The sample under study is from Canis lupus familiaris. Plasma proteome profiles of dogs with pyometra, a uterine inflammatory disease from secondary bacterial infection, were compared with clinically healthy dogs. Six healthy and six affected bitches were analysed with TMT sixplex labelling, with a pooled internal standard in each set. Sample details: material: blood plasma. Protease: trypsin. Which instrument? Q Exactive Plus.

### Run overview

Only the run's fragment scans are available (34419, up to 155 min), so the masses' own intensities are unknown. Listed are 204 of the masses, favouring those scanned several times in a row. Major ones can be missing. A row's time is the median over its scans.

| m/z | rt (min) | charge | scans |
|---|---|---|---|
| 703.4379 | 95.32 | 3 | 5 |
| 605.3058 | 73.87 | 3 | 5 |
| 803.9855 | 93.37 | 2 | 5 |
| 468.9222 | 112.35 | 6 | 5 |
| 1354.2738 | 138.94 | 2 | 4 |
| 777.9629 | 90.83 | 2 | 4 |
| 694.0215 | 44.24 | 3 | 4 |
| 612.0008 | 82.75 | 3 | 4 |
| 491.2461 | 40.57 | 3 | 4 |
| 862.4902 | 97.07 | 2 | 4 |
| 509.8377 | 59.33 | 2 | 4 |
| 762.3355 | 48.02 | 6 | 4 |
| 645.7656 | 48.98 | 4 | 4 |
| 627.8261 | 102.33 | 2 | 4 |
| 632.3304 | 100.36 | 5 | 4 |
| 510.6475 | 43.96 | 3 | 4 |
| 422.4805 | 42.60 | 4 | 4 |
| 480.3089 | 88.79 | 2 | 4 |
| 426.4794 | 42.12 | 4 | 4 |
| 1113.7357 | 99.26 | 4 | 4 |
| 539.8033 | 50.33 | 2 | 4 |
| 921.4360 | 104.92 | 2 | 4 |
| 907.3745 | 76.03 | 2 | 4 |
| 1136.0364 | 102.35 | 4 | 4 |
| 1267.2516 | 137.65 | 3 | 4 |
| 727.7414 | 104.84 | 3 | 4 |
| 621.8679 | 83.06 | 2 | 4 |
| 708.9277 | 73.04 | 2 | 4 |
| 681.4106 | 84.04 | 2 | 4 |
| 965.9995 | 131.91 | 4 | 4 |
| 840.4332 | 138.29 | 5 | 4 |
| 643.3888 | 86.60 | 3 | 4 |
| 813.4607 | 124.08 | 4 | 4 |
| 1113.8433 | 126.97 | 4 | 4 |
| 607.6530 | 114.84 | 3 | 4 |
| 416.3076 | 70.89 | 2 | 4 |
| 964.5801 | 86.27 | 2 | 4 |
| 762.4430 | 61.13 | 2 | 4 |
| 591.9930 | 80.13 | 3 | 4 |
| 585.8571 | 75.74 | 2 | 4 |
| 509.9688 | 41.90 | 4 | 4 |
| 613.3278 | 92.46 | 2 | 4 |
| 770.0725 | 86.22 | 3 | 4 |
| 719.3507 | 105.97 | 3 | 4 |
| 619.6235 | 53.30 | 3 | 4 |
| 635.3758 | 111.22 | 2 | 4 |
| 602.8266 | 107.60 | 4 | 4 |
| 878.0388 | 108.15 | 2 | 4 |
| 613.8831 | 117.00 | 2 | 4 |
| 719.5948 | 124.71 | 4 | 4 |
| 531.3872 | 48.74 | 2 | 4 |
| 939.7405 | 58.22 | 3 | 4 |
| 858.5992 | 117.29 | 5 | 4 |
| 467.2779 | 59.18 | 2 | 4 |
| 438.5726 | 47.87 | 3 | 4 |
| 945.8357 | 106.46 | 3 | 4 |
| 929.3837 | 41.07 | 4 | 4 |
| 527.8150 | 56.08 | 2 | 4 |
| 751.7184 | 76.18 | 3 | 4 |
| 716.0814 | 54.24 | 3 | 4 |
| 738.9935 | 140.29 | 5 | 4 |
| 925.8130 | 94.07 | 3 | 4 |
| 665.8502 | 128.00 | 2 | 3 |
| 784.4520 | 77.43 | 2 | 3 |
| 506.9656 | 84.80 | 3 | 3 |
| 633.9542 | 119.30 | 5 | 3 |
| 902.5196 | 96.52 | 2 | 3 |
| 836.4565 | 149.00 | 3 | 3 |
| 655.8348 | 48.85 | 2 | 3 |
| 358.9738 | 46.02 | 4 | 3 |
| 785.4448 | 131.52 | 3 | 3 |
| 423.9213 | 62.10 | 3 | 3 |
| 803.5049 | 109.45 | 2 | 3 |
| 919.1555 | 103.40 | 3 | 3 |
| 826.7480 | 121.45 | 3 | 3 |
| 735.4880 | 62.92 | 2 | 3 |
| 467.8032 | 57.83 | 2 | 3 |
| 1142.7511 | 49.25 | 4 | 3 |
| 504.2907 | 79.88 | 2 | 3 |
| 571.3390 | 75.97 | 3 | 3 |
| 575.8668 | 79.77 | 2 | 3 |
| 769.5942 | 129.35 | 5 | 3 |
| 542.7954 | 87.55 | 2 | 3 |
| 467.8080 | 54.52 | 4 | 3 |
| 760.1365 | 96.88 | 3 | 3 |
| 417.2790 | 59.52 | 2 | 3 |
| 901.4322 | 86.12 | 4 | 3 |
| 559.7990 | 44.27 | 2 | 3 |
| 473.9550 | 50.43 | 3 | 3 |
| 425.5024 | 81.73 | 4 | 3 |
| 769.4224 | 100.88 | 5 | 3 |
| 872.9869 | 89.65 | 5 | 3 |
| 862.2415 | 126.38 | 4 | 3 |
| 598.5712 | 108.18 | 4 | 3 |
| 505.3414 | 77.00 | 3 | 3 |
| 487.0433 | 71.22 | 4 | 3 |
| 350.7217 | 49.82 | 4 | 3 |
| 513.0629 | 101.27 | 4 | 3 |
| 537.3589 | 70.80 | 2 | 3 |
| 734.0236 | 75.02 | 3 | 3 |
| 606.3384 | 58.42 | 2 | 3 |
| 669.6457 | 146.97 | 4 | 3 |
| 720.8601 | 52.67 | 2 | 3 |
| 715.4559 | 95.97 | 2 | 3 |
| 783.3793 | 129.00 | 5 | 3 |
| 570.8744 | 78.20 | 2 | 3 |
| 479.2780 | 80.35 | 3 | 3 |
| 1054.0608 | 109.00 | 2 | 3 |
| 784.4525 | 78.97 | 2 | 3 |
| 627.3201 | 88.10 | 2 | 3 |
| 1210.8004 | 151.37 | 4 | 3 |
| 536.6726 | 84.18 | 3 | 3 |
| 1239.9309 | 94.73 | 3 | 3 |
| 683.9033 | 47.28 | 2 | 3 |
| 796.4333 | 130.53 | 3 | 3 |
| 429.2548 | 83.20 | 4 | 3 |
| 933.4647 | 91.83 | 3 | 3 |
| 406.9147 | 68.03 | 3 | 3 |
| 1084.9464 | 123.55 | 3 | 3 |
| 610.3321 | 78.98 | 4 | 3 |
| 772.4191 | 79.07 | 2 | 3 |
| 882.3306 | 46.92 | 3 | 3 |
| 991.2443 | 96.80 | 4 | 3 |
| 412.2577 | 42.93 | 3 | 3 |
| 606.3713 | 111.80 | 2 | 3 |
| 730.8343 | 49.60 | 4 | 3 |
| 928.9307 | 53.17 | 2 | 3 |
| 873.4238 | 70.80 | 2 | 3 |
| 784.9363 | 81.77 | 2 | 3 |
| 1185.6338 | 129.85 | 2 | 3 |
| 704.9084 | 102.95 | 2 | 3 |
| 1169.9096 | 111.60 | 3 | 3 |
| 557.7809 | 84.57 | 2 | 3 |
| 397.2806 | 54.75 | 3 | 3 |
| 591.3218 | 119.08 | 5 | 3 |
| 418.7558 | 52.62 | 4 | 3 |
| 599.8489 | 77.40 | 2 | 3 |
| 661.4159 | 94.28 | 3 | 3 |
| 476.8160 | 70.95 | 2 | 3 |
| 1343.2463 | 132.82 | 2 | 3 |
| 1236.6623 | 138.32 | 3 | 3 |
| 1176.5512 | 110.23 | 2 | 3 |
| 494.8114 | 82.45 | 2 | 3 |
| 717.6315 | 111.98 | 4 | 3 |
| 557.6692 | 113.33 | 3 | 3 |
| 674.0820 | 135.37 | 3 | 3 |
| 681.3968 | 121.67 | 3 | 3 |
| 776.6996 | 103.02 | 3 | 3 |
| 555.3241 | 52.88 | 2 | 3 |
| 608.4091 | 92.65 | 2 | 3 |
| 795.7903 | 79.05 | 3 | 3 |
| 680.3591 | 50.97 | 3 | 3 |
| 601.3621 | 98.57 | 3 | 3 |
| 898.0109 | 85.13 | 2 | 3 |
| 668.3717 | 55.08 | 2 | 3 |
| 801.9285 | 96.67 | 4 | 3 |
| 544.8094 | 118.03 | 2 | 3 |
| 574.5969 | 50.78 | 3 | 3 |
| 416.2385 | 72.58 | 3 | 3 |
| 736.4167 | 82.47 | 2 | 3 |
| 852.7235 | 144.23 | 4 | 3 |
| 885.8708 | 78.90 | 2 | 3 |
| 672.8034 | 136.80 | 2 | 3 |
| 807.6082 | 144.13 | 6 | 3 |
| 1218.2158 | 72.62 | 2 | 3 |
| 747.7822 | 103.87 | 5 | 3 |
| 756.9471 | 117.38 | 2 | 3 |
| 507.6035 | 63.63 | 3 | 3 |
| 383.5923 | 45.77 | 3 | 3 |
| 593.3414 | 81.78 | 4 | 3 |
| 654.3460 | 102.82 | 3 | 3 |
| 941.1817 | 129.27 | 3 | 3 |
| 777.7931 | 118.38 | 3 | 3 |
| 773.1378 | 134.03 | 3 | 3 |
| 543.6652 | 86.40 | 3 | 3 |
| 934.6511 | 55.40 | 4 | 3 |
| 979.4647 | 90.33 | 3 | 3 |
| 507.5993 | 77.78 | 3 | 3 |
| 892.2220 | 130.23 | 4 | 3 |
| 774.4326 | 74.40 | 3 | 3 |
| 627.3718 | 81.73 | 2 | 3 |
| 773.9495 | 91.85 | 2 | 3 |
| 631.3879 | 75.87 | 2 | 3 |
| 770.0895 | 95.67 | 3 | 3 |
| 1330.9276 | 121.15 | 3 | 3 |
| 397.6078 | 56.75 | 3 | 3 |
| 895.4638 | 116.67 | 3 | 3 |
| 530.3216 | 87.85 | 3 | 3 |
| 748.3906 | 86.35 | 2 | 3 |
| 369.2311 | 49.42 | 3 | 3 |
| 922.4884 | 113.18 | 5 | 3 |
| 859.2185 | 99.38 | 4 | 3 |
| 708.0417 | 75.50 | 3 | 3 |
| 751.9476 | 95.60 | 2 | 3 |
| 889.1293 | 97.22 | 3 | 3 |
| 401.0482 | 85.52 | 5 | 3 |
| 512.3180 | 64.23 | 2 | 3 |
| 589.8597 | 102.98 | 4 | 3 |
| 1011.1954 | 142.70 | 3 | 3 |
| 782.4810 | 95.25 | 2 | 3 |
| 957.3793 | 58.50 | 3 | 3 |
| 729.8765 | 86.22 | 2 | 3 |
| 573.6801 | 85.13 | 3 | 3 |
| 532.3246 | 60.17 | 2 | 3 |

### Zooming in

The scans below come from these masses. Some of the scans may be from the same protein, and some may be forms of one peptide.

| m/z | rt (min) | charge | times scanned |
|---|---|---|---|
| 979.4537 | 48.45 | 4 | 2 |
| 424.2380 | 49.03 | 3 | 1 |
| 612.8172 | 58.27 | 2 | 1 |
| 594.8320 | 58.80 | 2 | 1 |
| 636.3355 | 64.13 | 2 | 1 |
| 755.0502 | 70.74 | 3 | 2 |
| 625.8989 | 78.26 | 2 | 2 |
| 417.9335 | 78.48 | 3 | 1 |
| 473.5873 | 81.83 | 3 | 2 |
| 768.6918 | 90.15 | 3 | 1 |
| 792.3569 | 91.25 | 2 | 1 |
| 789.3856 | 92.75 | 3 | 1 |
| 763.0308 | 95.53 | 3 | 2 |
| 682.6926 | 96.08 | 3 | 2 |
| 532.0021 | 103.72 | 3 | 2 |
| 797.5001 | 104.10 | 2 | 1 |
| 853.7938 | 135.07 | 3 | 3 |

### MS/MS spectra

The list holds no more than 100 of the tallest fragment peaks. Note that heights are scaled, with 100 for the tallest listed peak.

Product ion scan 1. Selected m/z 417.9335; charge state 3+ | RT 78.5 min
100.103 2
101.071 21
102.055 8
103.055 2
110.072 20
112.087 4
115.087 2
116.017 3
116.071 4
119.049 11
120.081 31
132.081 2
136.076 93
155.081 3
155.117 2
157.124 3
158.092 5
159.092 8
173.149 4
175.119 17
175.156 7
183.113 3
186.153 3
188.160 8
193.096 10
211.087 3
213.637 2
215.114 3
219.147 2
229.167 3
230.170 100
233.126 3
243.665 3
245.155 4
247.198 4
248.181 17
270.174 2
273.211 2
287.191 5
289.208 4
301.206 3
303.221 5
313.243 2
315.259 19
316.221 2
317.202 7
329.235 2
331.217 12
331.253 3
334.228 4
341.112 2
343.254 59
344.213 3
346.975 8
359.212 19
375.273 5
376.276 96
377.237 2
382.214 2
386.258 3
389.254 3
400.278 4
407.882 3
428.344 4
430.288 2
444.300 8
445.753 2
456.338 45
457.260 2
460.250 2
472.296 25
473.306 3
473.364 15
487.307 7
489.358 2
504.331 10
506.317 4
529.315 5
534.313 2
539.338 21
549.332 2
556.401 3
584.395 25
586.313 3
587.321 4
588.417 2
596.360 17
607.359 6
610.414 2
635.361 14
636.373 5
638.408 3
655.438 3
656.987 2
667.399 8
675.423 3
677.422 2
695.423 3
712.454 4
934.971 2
Proposed peptide: (+229.16)-LLQAGYK(+229.16) picked at isotope +1 (secure)
Peak identities:
101.071	immonium Q
136.076	immonium Y
230.170	intact tag
270.174	y2^2
315.259	a1
343.254	b1
376.276	y1
428.344	a2
456.338	b2
539.338	y2
556.401	a3
584.395	b3
596.360	y3
638.408	b4-NH3
655.438	b4
667.399	y4
695.423	b5-NH3
712.454	b5

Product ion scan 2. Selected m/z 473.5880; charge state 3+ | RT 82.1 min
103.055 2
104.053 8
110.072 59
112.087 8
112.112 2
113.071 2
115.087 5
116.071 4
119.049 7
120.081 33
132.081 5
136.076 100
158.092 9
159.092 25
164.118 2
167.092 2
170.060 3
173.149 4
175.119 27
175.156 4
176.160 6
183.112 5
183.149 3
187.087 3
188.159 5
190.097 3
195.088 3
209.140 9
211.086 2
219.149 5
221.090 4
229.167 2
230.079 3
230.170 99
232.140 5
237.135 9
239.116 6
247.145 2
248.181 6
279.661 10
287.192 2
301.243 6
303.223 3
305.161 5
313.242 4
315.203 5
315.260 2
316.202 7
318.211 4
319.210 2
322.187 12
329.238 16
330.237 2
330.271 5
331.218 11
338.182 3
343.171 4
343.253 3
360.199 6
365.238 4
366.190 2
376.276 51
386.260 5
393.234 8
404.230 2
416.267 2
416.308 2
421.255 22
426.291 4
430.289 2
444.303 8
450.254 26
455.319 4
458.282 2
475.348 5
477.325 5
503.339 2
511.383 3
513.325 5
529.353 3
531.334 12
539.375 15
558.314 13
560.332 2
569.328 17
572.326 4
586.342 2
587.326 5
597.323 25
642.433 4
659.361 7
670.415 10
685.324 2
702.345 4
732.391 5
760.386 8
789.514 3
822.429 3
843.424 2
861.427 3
Proposed peptide: (+229.16)-YGFYTHVFR (secure)
Peak identities:
110.072	immonium H
112.087	immonium R-NH3
120.081	immonium F
136.076	immonium Y
158.092	y1-NH3
175.119	y1
209.140	internal-HV-CO
219.149	internal-VF-CO
230.170	intact tag
237.135	internal-HV
239.116	internal-TH
247.145	internal-VF
279.661	y4^2
305.161	y2-NH3
322.187	y2
338.182	internal-THV
365.238	a1
393.234	b1
404.230	y3-NH3
421.255	y3
450.254	b2
558.314	y4
569.328	a3
597.323	b3
659.361	y5
732.391	a4
760.386	b4
822.429	y6
843.424	b5-H2O
861.427	b5

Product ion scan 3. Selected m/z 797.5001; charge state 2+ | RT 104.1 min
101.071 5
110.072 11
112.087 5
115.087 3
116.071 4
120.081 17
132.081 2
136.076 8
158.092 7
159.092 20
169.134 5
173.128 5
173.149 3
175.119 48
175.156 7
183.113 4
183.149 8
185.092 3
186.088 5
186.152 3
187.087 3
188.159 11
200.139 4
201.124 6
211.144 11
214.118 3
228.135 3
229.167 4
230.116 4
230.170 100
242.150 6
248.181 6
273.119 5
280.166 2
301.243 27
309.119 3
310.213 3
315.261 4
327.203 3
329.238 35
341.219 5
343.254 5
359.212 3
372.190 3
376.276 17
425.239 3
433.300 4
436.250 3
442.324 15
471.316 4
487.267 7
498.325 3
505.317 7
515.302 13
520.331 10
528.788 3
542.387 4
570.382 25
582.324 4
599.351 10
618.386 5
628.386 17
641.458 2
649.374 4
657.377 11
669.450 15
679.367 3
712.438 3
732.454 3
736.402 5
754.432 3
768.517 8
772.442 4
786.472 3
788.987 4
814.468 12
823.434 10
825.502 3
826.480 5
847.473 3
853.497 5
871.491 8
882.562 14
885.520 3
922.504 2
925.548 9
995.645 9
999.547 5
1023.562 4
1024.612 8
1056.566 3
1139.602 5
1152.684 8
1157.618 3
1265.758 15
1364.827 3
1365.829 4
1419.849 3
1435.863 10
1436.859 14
Proposed peptide: (+229.16)-VLQVVNLPIVDR (secure)
Peak identities:
101.071	immonium Q
112.087	immonium R-NH3
158.092	y1-NH3
175.119	y1
230.170	intact tag
273.119	y2-NH3
301.243	a1
310.213	internal-PIV
327.203	internal-QVV
329.238	b1
341.219	internal-LQV
372.190	y3-NH3
425.239	internal-PIVD
442.324	b2
542.387	a3
570.382	b3
582.324	y5-NH3
599.351	y5
641.458	a4
669.450	b4
712.438	y6
768.517	b5
788.987	p-NH3^2
826.480	y7
882.562	b6
925.548	y8
995.645	b7
1024.612	y9
1152.684	y10
1265.758	y11

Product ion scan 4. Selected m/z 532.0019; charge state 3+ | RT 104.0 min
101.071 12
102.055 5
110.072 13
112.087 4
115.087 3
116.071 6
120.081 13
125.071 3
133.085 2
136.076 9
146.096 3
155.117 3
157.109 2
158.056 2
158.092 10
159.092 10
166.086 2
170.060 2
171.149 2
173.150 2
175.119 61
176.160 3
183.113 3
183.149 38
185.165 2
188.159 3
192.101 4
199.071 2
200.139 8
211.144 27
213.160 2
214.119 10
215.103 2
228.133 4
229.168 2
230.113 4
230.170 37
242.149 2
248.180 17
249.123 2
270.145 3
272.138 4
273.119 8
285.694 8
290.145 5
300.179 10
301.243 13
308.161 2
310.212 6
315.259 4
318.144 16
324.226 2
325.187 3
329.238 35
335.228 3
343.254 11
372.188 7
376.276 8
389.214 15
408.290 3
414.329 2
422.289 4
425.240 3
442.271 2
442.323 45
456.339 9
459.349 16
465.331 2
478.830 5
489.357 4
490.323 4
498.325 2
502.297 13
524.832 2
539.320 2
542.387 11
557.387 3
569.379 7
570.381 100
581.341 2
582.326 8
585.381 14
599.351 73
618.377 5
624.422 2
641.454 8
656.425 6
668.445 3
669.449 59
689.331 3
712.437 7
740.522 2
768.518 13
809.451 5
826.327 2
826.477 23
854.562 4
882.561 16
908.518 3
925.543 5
The same neutral mass as scan 3, in a different charge state and at about the same time. Shared peaks include scan 3's b4, b5, b6, y1, y5, y6, y7 and y8.
Proposed peptide: (+229.16)-VLQVVNLPIVDR (secure)
Peak identities:
101.071	immonium Q
112.087	immonium R-NH3
157.109	y1-H2O
158.092	y1-NH3
175.119	y1
183.149	internal-LP-CO
185.165	internal-IV-CO
200.139	internal-QV-CO
211.144	internal-LP
213.160	internal-IV
214.119	internal-VN
215.103	internal-VD
228.133	internal-QV
230.170	intact tag
242.149	internal-LQ
272.138	y2-H2O
273.119	y2-NH3
290.145	y2
300.179	y5^2
301.243	a1
310.212	internal-PIV
324.226	internal-LPI
325.187	internal-NLP
329.238	b1
372.188	y3-NH3
389.214	y3
414.329	a2
425.240	internal-PIVD
442.323	b2
502.297	y4
542.387	a3
570.381	b3
581.341	y5-H2O
582.326	y5-NH3
599.351	y5
641.454	a4
669.449	b4
712.437	y6
740.522	a5
768.518	b5
809.451	y7-NH3
826.477	y7
854.562	a6
882.561	b6
908.518	y8-NH3
925.543	y8

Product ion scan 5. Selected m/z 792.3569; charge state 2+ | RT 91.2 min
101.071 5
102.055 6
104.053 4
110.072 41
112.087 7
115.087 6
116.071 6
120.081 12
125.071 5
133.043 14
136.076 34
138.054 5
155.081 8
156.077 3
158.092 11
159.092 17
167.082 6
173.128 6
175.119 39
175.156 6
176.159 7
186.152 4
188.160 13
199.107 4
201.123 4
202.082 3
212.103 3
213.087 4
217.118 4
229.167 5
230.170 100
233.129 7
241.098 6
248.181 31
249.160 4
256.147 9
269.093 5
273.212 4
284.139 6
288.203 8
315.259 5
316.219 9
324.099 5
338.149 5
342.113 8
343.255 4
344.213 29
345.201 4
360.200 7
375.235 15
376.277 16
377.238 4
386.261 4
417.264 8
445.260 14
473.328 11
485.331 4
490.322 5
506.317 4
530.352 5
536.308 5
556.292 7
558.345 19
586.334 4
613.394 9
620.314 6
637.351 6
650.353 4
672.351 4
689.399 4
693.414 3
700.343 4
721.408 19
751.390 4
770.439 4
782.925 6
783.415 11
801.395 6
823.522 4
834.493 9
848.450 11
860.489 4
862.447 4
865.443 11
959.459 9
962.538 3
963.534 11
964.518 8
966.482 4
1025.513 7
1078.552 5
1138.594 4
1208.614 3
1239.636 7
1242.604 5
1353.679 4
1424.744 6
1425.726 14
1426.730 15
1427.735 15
Proposed peptide: (+229.16)-NPDGSTTGPWC(+57.02)Y (uncertain)
Peak identities:
133.043	immonium C(cam)
136.076	immonium Y
159.092	immonium W
230.170	intact tag
316.219	a1
324.099	y2-H2O
342.113	y2
344.213	b1
556.292	b3
672.351	a5
700.343	b5
801.395	b6
959.459	b8
1242.604	b10

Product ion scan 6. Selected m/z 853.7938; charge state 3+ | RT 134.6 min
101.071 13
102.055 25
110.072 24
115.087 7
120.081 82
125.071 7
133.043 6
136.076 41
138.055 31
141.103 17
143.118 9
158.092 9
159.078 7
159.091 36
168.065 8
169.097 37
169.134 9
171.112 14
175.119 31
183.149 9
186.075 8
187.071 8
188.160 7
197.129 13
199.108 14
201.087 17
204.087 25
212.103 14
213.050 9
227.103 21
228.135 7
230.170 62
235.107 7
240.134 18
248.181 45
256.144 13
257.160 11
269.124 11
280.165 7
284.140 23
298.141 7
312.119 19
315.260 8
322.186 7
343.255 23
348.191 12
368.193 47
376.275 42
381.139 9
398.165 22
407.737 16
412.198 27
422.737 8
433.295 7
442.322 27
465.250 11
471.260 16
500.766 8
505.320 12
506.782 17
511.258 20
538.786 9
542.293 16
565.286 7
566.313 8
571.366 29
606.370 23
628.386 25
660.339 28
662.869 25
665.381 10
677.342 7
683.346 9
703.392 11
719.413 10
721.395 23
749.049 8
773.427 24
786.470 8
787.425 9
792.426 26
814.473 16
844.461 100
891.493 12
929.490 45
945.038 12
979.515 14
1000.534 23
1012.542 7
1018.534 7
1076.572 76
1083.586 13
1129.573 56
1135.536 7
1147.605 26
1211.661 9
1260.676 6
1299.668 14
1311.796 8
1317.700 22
Proposed peptide: (+229.16)-IVEGWDAEIGLAPWQVMLFR (secure)
Peak identities:
101.071	immonium Q
102.055	immonium E
120.081	immonium F
158.092	y1-NH3
159.091	immonium W
175.119	y1
230.170	intact tag
315.260	a1
322.186	y2
343.255	b1
412.198	internal-PWQ
442.322	b2
538.786	y8^2
566.313	y4
571.366	b3
628.386	b4
665.381	y5
786.470	a5
814.473	b5
929.490	b6
979.515	y7
1000.534	b7
1076.572	y8
1129.573	b8
1147.605	y9
1260.676	y10
1299.668	b10
1317.700	y11
Probable second peptide in the scan: (+229.16)-VESDIAPAAQLLIYAILPNGEIVADTEK(+229.16) [z=4] - y1 376.275, y2 505.320, y3 606.370, b4 660.339, y4 721.395, b5 773.427, y5 792.426, b6 844.461, y6 891.493, b9 1083.586

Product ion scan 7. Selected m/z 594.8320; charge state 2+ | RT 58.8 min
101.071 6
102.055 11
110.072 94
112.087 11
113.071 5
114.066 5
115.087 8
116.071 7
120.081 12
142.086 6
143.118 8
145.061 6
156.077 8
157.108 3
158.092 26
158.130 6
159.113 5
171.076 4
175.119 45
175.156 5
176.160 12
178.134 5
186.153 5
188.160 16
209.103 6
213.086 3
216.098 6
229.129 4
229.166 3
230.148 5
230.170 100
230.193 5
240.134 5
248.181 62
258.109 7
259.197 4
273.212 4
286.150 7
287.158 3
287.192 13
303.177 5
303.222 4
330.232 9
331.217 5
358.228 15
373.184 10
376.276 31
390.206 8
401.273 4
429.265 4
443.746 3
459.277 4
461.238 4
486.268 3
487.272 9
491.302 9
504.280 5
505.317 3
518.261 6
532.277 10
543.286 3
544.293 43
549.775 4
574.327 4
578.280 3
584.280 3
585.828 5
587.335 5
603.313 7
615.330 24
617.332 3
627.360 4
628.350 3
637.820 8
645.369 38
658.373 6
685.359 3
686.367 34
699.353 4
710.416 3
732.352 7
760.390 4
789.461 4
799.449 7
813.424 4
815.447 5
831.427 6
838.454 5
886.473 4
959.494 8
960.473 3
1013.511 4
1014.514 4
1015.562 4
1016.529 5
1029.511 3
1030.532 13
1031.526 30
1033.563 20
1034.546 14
Proposed peptide: (+229.16)-GAADAALSGAR (secure)
Peak identities:
112.087	immonium R-NH3
157.108	y1-H2O
158.092	y1-NH3
175.119	y1
216.098	internal-SGA
229.129	y2-NH3
230.170	intact tag
258.109	internal-AAD
259.197	a1
286.150	y3-NH3
287.192	b1
303.177	y3
330.232	a2
358.228	b2
373.184	y4-NH3
390.206	y4
401.273	a3
429.265	b3
486.268	y5-NH3
544.293	b4
574.327	y6
585.828	p-H2O^2
587.335	a5
615.330	b5
627.360	y7-H2O
628.350	y7-NH3
645.369	y7
658.373	a6
686.367	b6
760.390	y8
799.449	b7
813.424	y9-H2O
831.427	y9
886.473	b8

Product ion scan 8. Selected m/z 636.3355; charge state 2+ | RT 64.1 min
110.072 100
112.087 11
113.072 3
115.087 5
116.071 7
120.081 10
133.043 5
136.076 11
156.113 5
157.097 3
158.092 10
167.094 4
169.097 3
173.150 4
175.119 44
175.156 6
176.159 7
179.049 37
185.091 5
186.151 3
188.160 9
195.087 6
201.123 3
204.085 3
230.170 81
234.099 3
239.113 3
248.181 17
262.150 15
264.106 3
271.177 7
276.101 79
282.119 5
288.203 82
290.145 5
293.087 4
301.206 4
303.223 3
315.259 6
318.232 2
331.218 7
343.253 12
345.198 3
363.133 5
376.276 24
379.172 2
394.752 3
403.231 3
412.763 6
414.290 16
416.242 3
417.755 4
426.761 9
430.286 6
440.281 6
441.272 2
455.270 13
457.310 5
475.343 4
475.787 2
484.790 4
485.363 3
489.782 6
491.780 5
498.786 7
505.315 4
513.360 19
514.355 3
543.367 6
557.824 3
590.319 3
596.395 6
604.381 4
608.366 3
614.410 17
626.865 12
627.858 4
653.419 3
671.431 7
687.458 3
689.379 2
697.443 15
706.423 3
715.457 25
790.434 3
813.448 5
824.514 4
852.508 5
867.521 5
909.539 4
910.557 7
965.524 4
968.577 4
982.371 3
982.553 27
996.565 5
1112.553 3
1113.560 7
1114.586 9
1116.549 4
Proposed peptide: (+229.16)-LAVTTHGSPC(+57.02) (secure)
Peak identities:
110.072	immonium H
133.043	immonium C(cam)
179.049	y1
230.170	intact tag
276.101	y2
282.119	internal-HGS
315.259	a1
343.253	b1
363.133	y3
379.172	internal-HGSP
414.290	b2
417.755	b6-H2O^2
426.761	b6^2
455.270	b7^2
485.363	a3
489.782	b8-H2O^2
498.786	b8^2
513.360	b3
596.395	b4-H2O
614.410	b4
687.458	a5
697.443	b5-H2O
715.457	b5
824.514	a6
852.508	b6
909.539	b7
968.577	a8
996.565	b8

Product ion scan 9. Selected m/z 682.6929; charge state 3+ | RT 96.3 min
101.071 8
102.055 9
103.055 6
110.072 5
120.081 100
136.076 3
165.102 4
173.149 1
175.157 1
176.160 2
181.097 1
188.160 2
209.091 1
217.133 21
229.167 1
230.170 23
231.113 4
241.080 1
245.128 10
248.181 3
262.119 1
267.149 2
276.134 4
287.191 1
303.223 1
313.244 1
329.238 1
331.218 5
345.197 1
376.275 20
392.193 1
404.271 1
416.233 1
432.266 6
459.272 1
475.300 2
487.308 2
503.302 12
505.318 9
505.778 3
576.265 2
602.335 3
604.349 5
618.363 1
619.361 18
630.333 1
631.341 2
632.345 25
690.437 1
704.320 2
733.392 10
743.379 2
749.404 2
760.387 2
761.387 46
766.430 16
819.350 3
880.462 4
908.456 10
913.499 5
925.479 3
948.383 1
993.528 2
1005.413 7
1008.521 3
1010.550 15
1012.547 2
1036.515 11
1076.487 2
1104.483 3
Proposed peptide: (+229.16)-TTAEEFQPFFNEK(+229.16) (secure)
Peak identities:
101.071	immonium Q
102.055	immonium E
120.081	immonium F
217.133	internal-PF-CO
230.170	intact tag
245.128	internal-PF
262.119	internal-FN
276.134	internal-FQ
303.223	a1
331.218	b1
376.275	y1
404.271	a2
432.266	b2
487.308	y2-H2O
503.302	b3
505.318	y2
505.778	y6^2
602.335	y3-NH3
604.349	a4
619.361	y3
632.345	b4
733.392	a5
743.379	b5-H2O
749.404	y4-NH3
761.387	b5
766.430	y4
880.462	a6
908.456	b6
913.499	y5
993.528	y6-NH3
1008.521	a7
1010.550	y6
1036.515	b7

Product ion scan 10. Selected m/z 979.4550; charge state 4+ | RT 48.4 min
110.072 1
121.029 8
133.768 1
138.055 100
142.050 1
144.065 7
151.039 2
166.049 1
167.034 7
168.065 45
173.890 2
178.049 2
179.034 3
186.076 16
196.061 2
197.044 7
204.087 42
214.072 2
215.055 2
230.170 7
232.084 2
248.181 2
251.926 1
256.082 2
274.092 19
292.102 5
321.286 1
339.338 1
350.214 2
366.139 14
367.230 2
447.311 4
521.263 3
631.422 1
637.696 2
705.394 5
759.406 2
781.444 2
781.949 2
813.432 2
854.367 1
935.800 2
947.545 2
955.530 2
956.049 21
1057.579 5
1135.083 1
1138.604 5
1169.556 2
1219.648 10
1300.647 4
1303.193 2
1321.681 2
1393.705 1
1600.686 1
Proposed peptide: no peptide assigned

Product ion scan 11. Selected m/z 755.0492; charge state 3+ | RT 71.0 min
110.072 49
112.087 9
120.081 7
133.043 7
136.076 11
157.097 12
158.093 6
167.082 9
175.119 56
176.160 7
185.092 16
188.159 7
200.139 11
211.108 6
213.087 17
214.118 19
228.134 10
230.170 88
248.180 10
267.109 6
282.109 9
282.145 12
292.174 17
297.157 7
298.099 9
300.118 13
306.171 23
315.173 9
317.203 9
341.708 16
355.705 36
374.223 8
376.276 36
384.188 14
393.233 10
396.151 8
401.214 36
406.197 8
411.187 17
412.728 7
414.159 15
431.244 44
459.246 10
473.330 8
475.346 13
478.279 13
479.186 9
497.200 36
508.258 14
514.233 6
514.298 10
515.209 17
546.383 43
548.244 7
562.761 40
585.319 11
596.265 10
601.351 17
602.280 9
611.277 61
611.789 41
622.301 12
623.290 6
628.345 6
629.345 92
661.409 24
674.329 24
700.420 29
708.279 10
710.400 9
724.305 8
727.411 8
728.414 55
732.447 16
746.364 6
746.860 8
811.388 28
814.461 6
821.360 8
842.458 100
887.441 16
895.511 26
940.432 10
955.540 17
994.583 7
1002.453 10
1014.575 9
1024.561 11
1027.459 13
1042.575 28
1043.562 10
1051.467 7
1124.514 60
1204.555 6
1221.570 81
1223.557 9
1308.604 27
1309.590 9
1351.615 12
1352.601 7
Proposed peptide: (+229.16)-SGGPTVNLSPPSEHC(+57.02)IPER (secure)
Peak identities:
110.072	immonium H
112.087	immonium R-NH3
133.043	immonium C(cam)
157.097	internal-SP-CO
158.093	y1-NH3
167.082	internal-SP-H2O
175.119	y1
185.092	internal-SP
200.139	internal-NL-CO
214.118	internal-VN
228.134	internal-NL
230.170	intact tag
267.109	internal-EH
282.145	internal-SPP
298.099	internal-HC(+57.02)
317.203	b1
374.223	b2
384.188	y3-NH3
401.214	y3
406.197	y6^2
411.187	internal-PPSE
431.244	b3
514.233	y8^2
514.298	y4
548.244	internal-PPSEH
562.761	y9^2
601.351	a5
602.280	y10-H2O^2
629.345	b5
674.329	y5
700.420	a6
708.279	internal-PPSEHC(+57.02)
710.400	b6-H2O
724.305	internal-PSEHC(+57.02)I
728.414	b6
811.388	y6
814.461	a7
842.458	b7
940.432	y7
955.540	b8
1014.575	a9
1024.561	b9-H2O
1027.459	y8
1042.575	b9
1124.514	y9
1221.570	y10
1308.604	y11

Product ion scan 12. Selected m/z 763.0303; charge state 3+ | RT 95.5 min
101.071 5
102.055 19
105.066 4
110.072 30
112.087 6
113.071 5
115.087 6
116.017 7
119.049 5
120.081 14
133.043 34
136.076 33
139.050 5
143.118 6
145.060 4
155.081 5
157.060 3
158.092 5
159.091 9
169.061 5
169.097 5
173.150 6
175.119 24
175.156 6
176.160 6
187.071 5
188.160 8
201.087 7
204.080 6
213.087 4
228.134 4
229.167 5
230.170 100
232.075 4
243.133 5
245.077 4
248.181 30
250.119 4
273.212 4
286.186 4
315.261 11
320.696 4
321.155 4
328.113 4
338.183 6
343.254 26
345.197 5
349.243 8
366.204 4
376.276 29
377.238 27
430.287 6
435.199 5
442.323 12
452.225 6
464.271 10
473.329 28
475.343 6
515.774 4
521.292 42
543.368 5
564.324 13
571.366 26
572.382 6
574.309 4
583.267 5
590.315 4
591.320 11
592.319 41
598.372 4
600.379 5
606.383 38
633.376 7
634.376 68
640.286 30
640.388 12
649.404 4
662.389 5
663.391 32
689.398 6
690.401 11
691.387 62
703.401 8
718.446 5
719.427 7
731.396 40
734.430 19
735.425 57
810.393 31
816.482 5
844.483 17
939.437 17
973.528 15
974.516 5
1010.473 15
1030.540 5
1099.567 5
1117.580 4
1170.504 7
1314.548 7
Proposed peptide: (+229.16)-LVEC(+57.02)LEGSC(+57.02)AEGLGMNYR (secure)
Peak identities:
102.055	immonium E
112.087	immonium R-NH3
133.043	immonium C(cam)
136.076	immonium Y
158.092	y1-NH3
175.119	y1
228.134	internal-GLG
230.170	intact tag
315.261	a1
321.155	y2-NH3
338.183	y2
343.254	b1
435.199	y3-NH3
442.323	b2
452.225	y3
543.368	a3
571.366	b3
583.267	y4
640.286	y5
703.401	a4
731.396	b4
810.393	y7
816.482	a5
844.483	b5
939.437	y8
973.528	b6
1010.473	y9
1030.540	b7
1099.567	b8-H2O
1117.580	b8
1170.504	y10
1314.548	y12

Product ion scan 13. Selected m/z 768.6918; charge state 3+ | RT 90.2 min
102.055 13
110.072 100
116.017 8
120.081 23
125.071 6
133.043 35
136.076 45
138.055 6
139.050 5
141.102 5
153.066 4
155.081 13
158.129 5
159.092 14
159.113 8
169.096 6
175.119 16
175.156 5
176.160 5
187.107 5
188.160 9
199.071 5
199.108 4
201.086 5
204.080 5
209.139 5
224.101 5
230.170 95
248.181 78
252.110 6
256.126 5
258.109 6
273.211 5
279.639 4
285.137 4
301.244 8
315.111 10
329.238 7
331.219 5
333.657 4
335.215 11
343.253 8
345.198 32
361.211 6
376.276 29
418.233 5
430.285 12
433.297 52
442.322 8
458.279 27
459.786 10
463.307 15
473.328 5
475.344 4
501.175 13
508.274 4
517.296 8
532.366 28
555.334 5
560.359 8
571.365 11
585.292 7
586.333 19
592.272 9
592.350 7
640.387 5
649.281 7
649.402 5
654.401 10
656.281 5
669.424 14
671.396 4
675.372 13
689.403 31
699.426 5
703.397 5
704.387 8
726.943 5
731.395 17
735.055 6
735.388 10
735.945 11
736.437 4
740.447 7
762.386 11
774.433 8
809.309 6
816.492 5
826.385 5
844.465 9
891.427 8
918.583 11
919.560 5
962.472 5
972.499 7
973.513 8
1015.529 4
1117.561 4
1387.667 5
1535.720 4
Proposed peptide: (+229.16)-LVEC(+57.02)LEGSC(+57.02)AEGLGM(+15.99)NYR picked at isotope +1 (favoured)
Peak identities:
102.055	immonium E
133.043	immonium C(cam)
136.076	immonium Y
175.119	y1
230.170	intact tag
343.253	b1
442.322	b2
571.365	b3
656.281	y5
703.397	a4
731.395	b4
762.386	y7-CH4SO
826.385	y7
891.427	y8-CH4SO
962.472	y9-CH4SO
973.513	b6
1117.561	b8

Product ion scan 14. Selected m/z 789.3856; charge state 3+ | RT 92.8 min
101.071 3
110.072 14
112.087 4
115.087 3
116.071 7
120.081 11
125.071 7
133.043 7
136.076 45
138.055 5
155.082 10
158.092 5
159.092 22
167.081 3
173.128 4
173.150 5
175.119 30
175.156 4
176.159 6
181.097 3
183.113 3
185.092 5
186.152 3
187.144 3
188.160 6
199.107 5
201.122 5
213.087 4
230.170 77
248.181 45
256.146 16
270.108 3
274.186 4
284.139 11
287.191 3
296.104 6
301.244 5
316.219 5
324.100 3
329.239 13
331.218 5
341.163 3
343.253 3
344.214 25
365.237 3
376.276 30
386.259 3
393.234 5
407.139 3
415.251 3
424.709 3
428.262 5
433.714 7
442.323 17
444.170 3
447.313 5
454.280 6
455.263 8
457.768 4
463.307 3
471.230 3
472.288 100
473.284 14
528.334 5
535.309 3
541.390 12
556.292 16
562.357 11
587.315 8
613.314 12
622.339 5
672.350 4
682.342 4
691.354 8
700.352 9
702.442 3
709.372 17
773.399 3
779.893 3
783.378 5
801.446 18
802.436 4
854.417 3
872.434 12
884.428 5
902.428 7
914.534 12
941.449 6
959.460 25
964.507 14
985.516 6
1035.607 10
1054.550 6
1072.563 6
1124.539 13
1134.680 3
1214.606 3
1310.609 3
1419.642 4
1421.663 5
Proposed peptide: (+229.16)-NPDGSTTGPWC(+57.02)YTIDPTVR (secure)
Peak identities:
112.087	immonium R-NH3
133.043	immonium C(cam)
136.076	immonium Y
155.082	internal-GP
158.092	y1-NH3
159.092	immonium W
173.128	internal-TV-CO
175.119	y1
181.097	internal-PT-H2O
183.113	internal-TV-H2O
185.092	internal-PD-CO
199.107	internal-PT
201.122	internal-TV
213.087	internal-PD
230.170	intact tag
256.146	internal-PW-CO
270.108	internal-PDG
274.186	y2
284.139	internal-PW
296.104	internal-C(+57.02)Y-CO
316.219	a1
324.100	internal-C(+57.02)Y
341.163	internal-GPW
344.214	b1
444.170	internal-PWC(+57.02)
454.280	y4-H2O
455.263	y4-NH3
472.288	y4
556.292	b3
587.315	y5
613.314	b4
672.350	a5
682.342	b5-H2O
700.352	b5
783.378	y13^2
801.446	y7
884.428	b7-H2O
941.449	b8-H2O
959.460	b8
964.507	y8
1124.539	y9
1310.609	y10

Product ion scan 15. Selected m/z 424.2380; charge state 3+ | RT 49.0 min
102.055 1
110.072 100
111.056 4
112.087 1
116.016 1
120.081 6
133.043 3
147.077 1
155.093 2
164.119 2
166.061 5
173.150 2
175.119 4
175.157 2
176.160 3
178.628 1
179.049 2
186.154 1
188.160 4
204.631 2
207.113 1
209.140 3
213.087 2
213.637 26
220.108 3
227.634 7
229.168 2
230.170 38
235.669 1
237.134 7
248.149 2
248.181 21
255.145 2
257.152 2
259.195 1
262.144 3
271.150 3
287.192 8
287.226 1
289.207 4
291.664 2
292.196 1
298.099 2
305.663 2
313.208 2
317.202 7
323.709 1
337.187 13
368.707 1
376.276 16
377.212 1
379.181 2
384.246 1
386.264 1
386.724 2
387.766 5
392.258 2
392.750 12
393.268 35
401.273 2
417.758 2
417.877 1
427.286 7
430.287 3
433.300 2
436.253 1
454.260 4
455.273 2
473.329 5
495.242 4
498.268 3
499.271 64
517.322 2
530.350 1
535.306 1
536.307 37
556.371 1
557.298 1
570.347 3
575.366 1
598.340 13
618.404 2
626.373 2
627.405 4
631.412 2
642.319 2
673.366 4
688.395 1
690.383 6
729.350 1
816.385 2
Proposed peptide: (+229.16)-GPDVHC(+57.02)K(+229.16) (secure)
Peak identities:
110.072	immonium H
133.043	immonium C(cam)
209.140	internal-VH-CO
213.087	internal-PD
230.170	intact tag
237.134	internal-VH
259.195	a1
287.192	b1
298.099	internal-HC(+57.02)
337.187	y3^2
376.276	y1
384.246	b2
386.724	y4^2
499.271	b3
536.307	y2
570.347	a4
598.340	b4
673.366	y3

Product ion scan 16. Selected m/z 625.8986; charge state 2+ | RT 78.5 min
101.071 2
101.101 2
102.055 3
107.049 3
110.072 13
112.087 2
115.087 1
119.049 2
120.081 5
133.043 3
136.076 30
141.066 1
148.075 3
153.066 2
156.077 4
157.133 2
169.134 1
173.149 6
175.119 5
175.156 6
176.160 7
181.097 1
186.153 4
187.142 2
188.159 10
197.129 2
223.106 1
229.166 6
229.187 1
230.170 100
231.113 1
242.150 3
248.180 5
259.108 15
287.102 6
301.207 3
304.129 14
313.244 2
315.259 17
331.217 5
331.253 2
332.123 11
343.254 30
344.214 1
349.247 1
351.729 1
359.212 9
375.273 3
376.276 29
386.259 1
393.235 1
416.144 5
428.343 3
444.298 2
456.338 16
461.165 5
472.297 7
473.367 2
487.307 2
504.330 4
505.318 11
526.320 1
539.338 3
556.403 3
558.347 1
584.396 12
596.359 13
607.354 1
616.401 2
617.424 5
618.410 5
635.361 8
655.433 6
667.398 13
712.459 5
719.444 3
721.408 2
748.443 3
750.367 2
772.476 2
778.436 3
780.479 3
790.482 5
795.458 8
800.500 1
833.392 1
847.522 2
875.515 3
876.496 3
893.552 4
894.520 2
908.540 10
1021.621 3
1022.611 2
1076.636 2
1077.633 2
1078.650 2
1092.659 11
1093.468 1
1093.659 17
Proposed peptide: (+229.16)-LLQAGYK(+229.16) (secure)
Peak identities:
101.071	immonium Q
136.076	immonium Y
230.170	intact tag
315.259	a1
343.254	b1
376.276	y1
428.343	a2
456.338	b2
539.338	y2
556.403	a3
584.396	b3
596.359	y3
655.433	b4
667.398	y4
712.459	b5
778.436	y5-NH3
795.458	y5
847.522	a6
875.515	b6
908.540	y6

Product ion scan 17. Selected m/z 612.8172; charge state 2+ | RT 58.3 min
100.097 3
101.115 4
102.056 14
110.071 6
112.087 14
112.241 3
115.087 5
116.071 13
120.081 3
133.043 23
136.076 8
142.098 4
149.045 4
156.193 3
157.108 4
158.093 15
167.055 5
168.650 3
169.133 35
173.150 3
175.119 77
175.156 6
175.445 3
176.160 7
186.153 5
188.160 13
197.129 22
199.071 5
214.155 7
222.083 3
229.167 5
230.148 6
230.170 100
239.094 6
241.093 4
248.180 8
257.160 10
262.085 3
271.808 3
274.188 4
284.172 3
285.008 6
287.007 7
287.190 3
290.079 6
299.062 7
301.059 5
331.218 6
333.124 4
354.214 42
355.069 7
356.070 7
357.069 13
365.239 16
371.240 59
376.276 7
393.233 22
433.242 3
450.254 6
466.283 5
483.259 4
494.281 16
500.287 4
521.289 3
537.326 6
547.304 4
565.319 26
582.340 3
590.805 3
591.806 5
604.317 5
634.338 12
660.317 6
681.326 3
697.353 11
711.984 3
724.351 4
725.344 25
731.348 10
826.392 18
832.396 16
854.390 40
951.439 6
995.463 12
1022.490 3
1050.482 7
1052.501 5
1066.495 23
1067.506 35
Proposed peptide: (+229.16)-YTAC(+57.02)EPVR (secure)
Peak identities:
102.056	immonium E
112.087	immonium R-NH3
133.043	immonium C(cam)
136.076	immonium Y
157.108	y1-H2O
158.093	y1-NH3
169.133	internal-PV-CO
175.119	y1
197.129	internal-PV
230.170	intact tag
257.160	y2-NH3
262.085	internal-C(+57.02)E-CO
274.188	y2
290.079	internal-C(+57.02)E
333.124	internal-TAC(+57.02)
354.214	y3-NH3
365.239	a1
371.240	y3
393.233	b1
466.283	a2
483.259	y4-NH3
494.281	b2
500.287	y4
537.326	a3
547.304	b3-H2O
565.319	b3
660.317	y5
697.353	a4
725.344	b4
731.348	y6
826.392	a5
832.396	y7
854.390	b5
951.439	b6

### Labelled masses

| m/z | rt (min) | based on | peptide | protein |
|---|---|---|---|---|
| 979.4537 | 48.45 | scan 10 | unknown | - |
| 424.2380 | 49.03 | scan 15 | (+229.16)-GPDVHC(+57.02)K(+229.16) | F12 |
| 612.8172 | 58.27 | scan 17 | (+229.16)-YTAC(+57.02)EPVR | Prothrombin (A0A8C0SEK6) |
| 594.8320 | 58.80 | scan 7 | (+229.16)-GAADAALSGAR | F12 |
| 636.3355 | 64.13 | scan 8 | (+229.16)-LAVTTHGSPC(+57.02) | Prothrombin (A0A8C0SEK6) |
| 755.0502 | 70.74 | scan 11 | (+229.16)-SGGPTVNLSPPSEHC(+57.02)IPER | Prothrombin (A0A8C0SEK6) |
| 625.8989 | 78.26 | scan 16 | (+229.16)-LLQAGYK(+229.16) | Prothrombin (A0A8C0SEK6) |
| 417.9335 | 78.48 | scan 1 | (+229.16)-LLQAGYK(+229.16) picked at isotope +1 | Prothrombin (A0A8C0SEK6) |
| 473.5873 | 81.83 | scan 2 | (+229.16)-YGFYTHVFR | Prothrombin (A0A8C0SEK6) |
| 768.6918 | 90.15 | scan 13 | (+229.16)-LVEC(+57.02)LEGSC(+57.02)AEGLGM(+15.99)NYR picked at isotope +1 (uncertain) | Prothrombin (A0A8C0SEK6), if the peptide is right |
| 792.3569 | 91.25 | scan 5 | (+229.16)-NPDGSTTGPWC(+57.02)Y (only a guess) | Prothrombin (A0A8C0SEK6), if the peptide is right |
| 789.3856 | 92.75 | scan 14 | (+229.16)-NPDGSTTGPWC(+57.02)YTIDPTVR | Prothrombin (A0A8C0SEK6) |
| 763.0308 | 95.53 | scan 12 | (+229.16)-LVEC(+57.02)LEGSC(+57.02)AEGLGMNYR | Prothrombin (A0A8C0SEK6) |
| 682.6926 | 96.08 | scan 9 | (+229.16)-TTAEEFQPFFNEK(+229.16) | Prothrombin (A0A8C0SEK6) |
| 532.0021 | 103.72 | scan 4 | (+229.16)-VLQVVNLPIVDR | Prothrombin (A0A8C0SEK6) |
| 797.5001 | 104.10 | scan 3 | (+229.16)-VLQVVNLPIVDR | Prothrombin (A0A8C0SEK6) |
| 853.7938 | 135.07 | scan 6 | (+229.16)-IVEGWDAEIGLAPWQVMLFR | Prothrombin (A0A8C0SEK6) |

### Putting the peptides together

- Scans 1, 2, 3, 4, 6, 8, 9, 11, 12, 14, 16 and 17: 10 peptides of Prothrombin (F2, A0A8C0SEK6). These scans cover residues 86-93, 99-116, 158-176, 199-217, 225-234, 314-326, 363-382, 506-512, 536-547 and 614-622 of its 636 residues. Scans 5 and 13 may belong here too.
- Scans 7 and 15: 2 peptides of Coagulation factor XII (F12, A0A8I3NR05). These scans cover residues 165-171 and 227-237 of its 611 residues.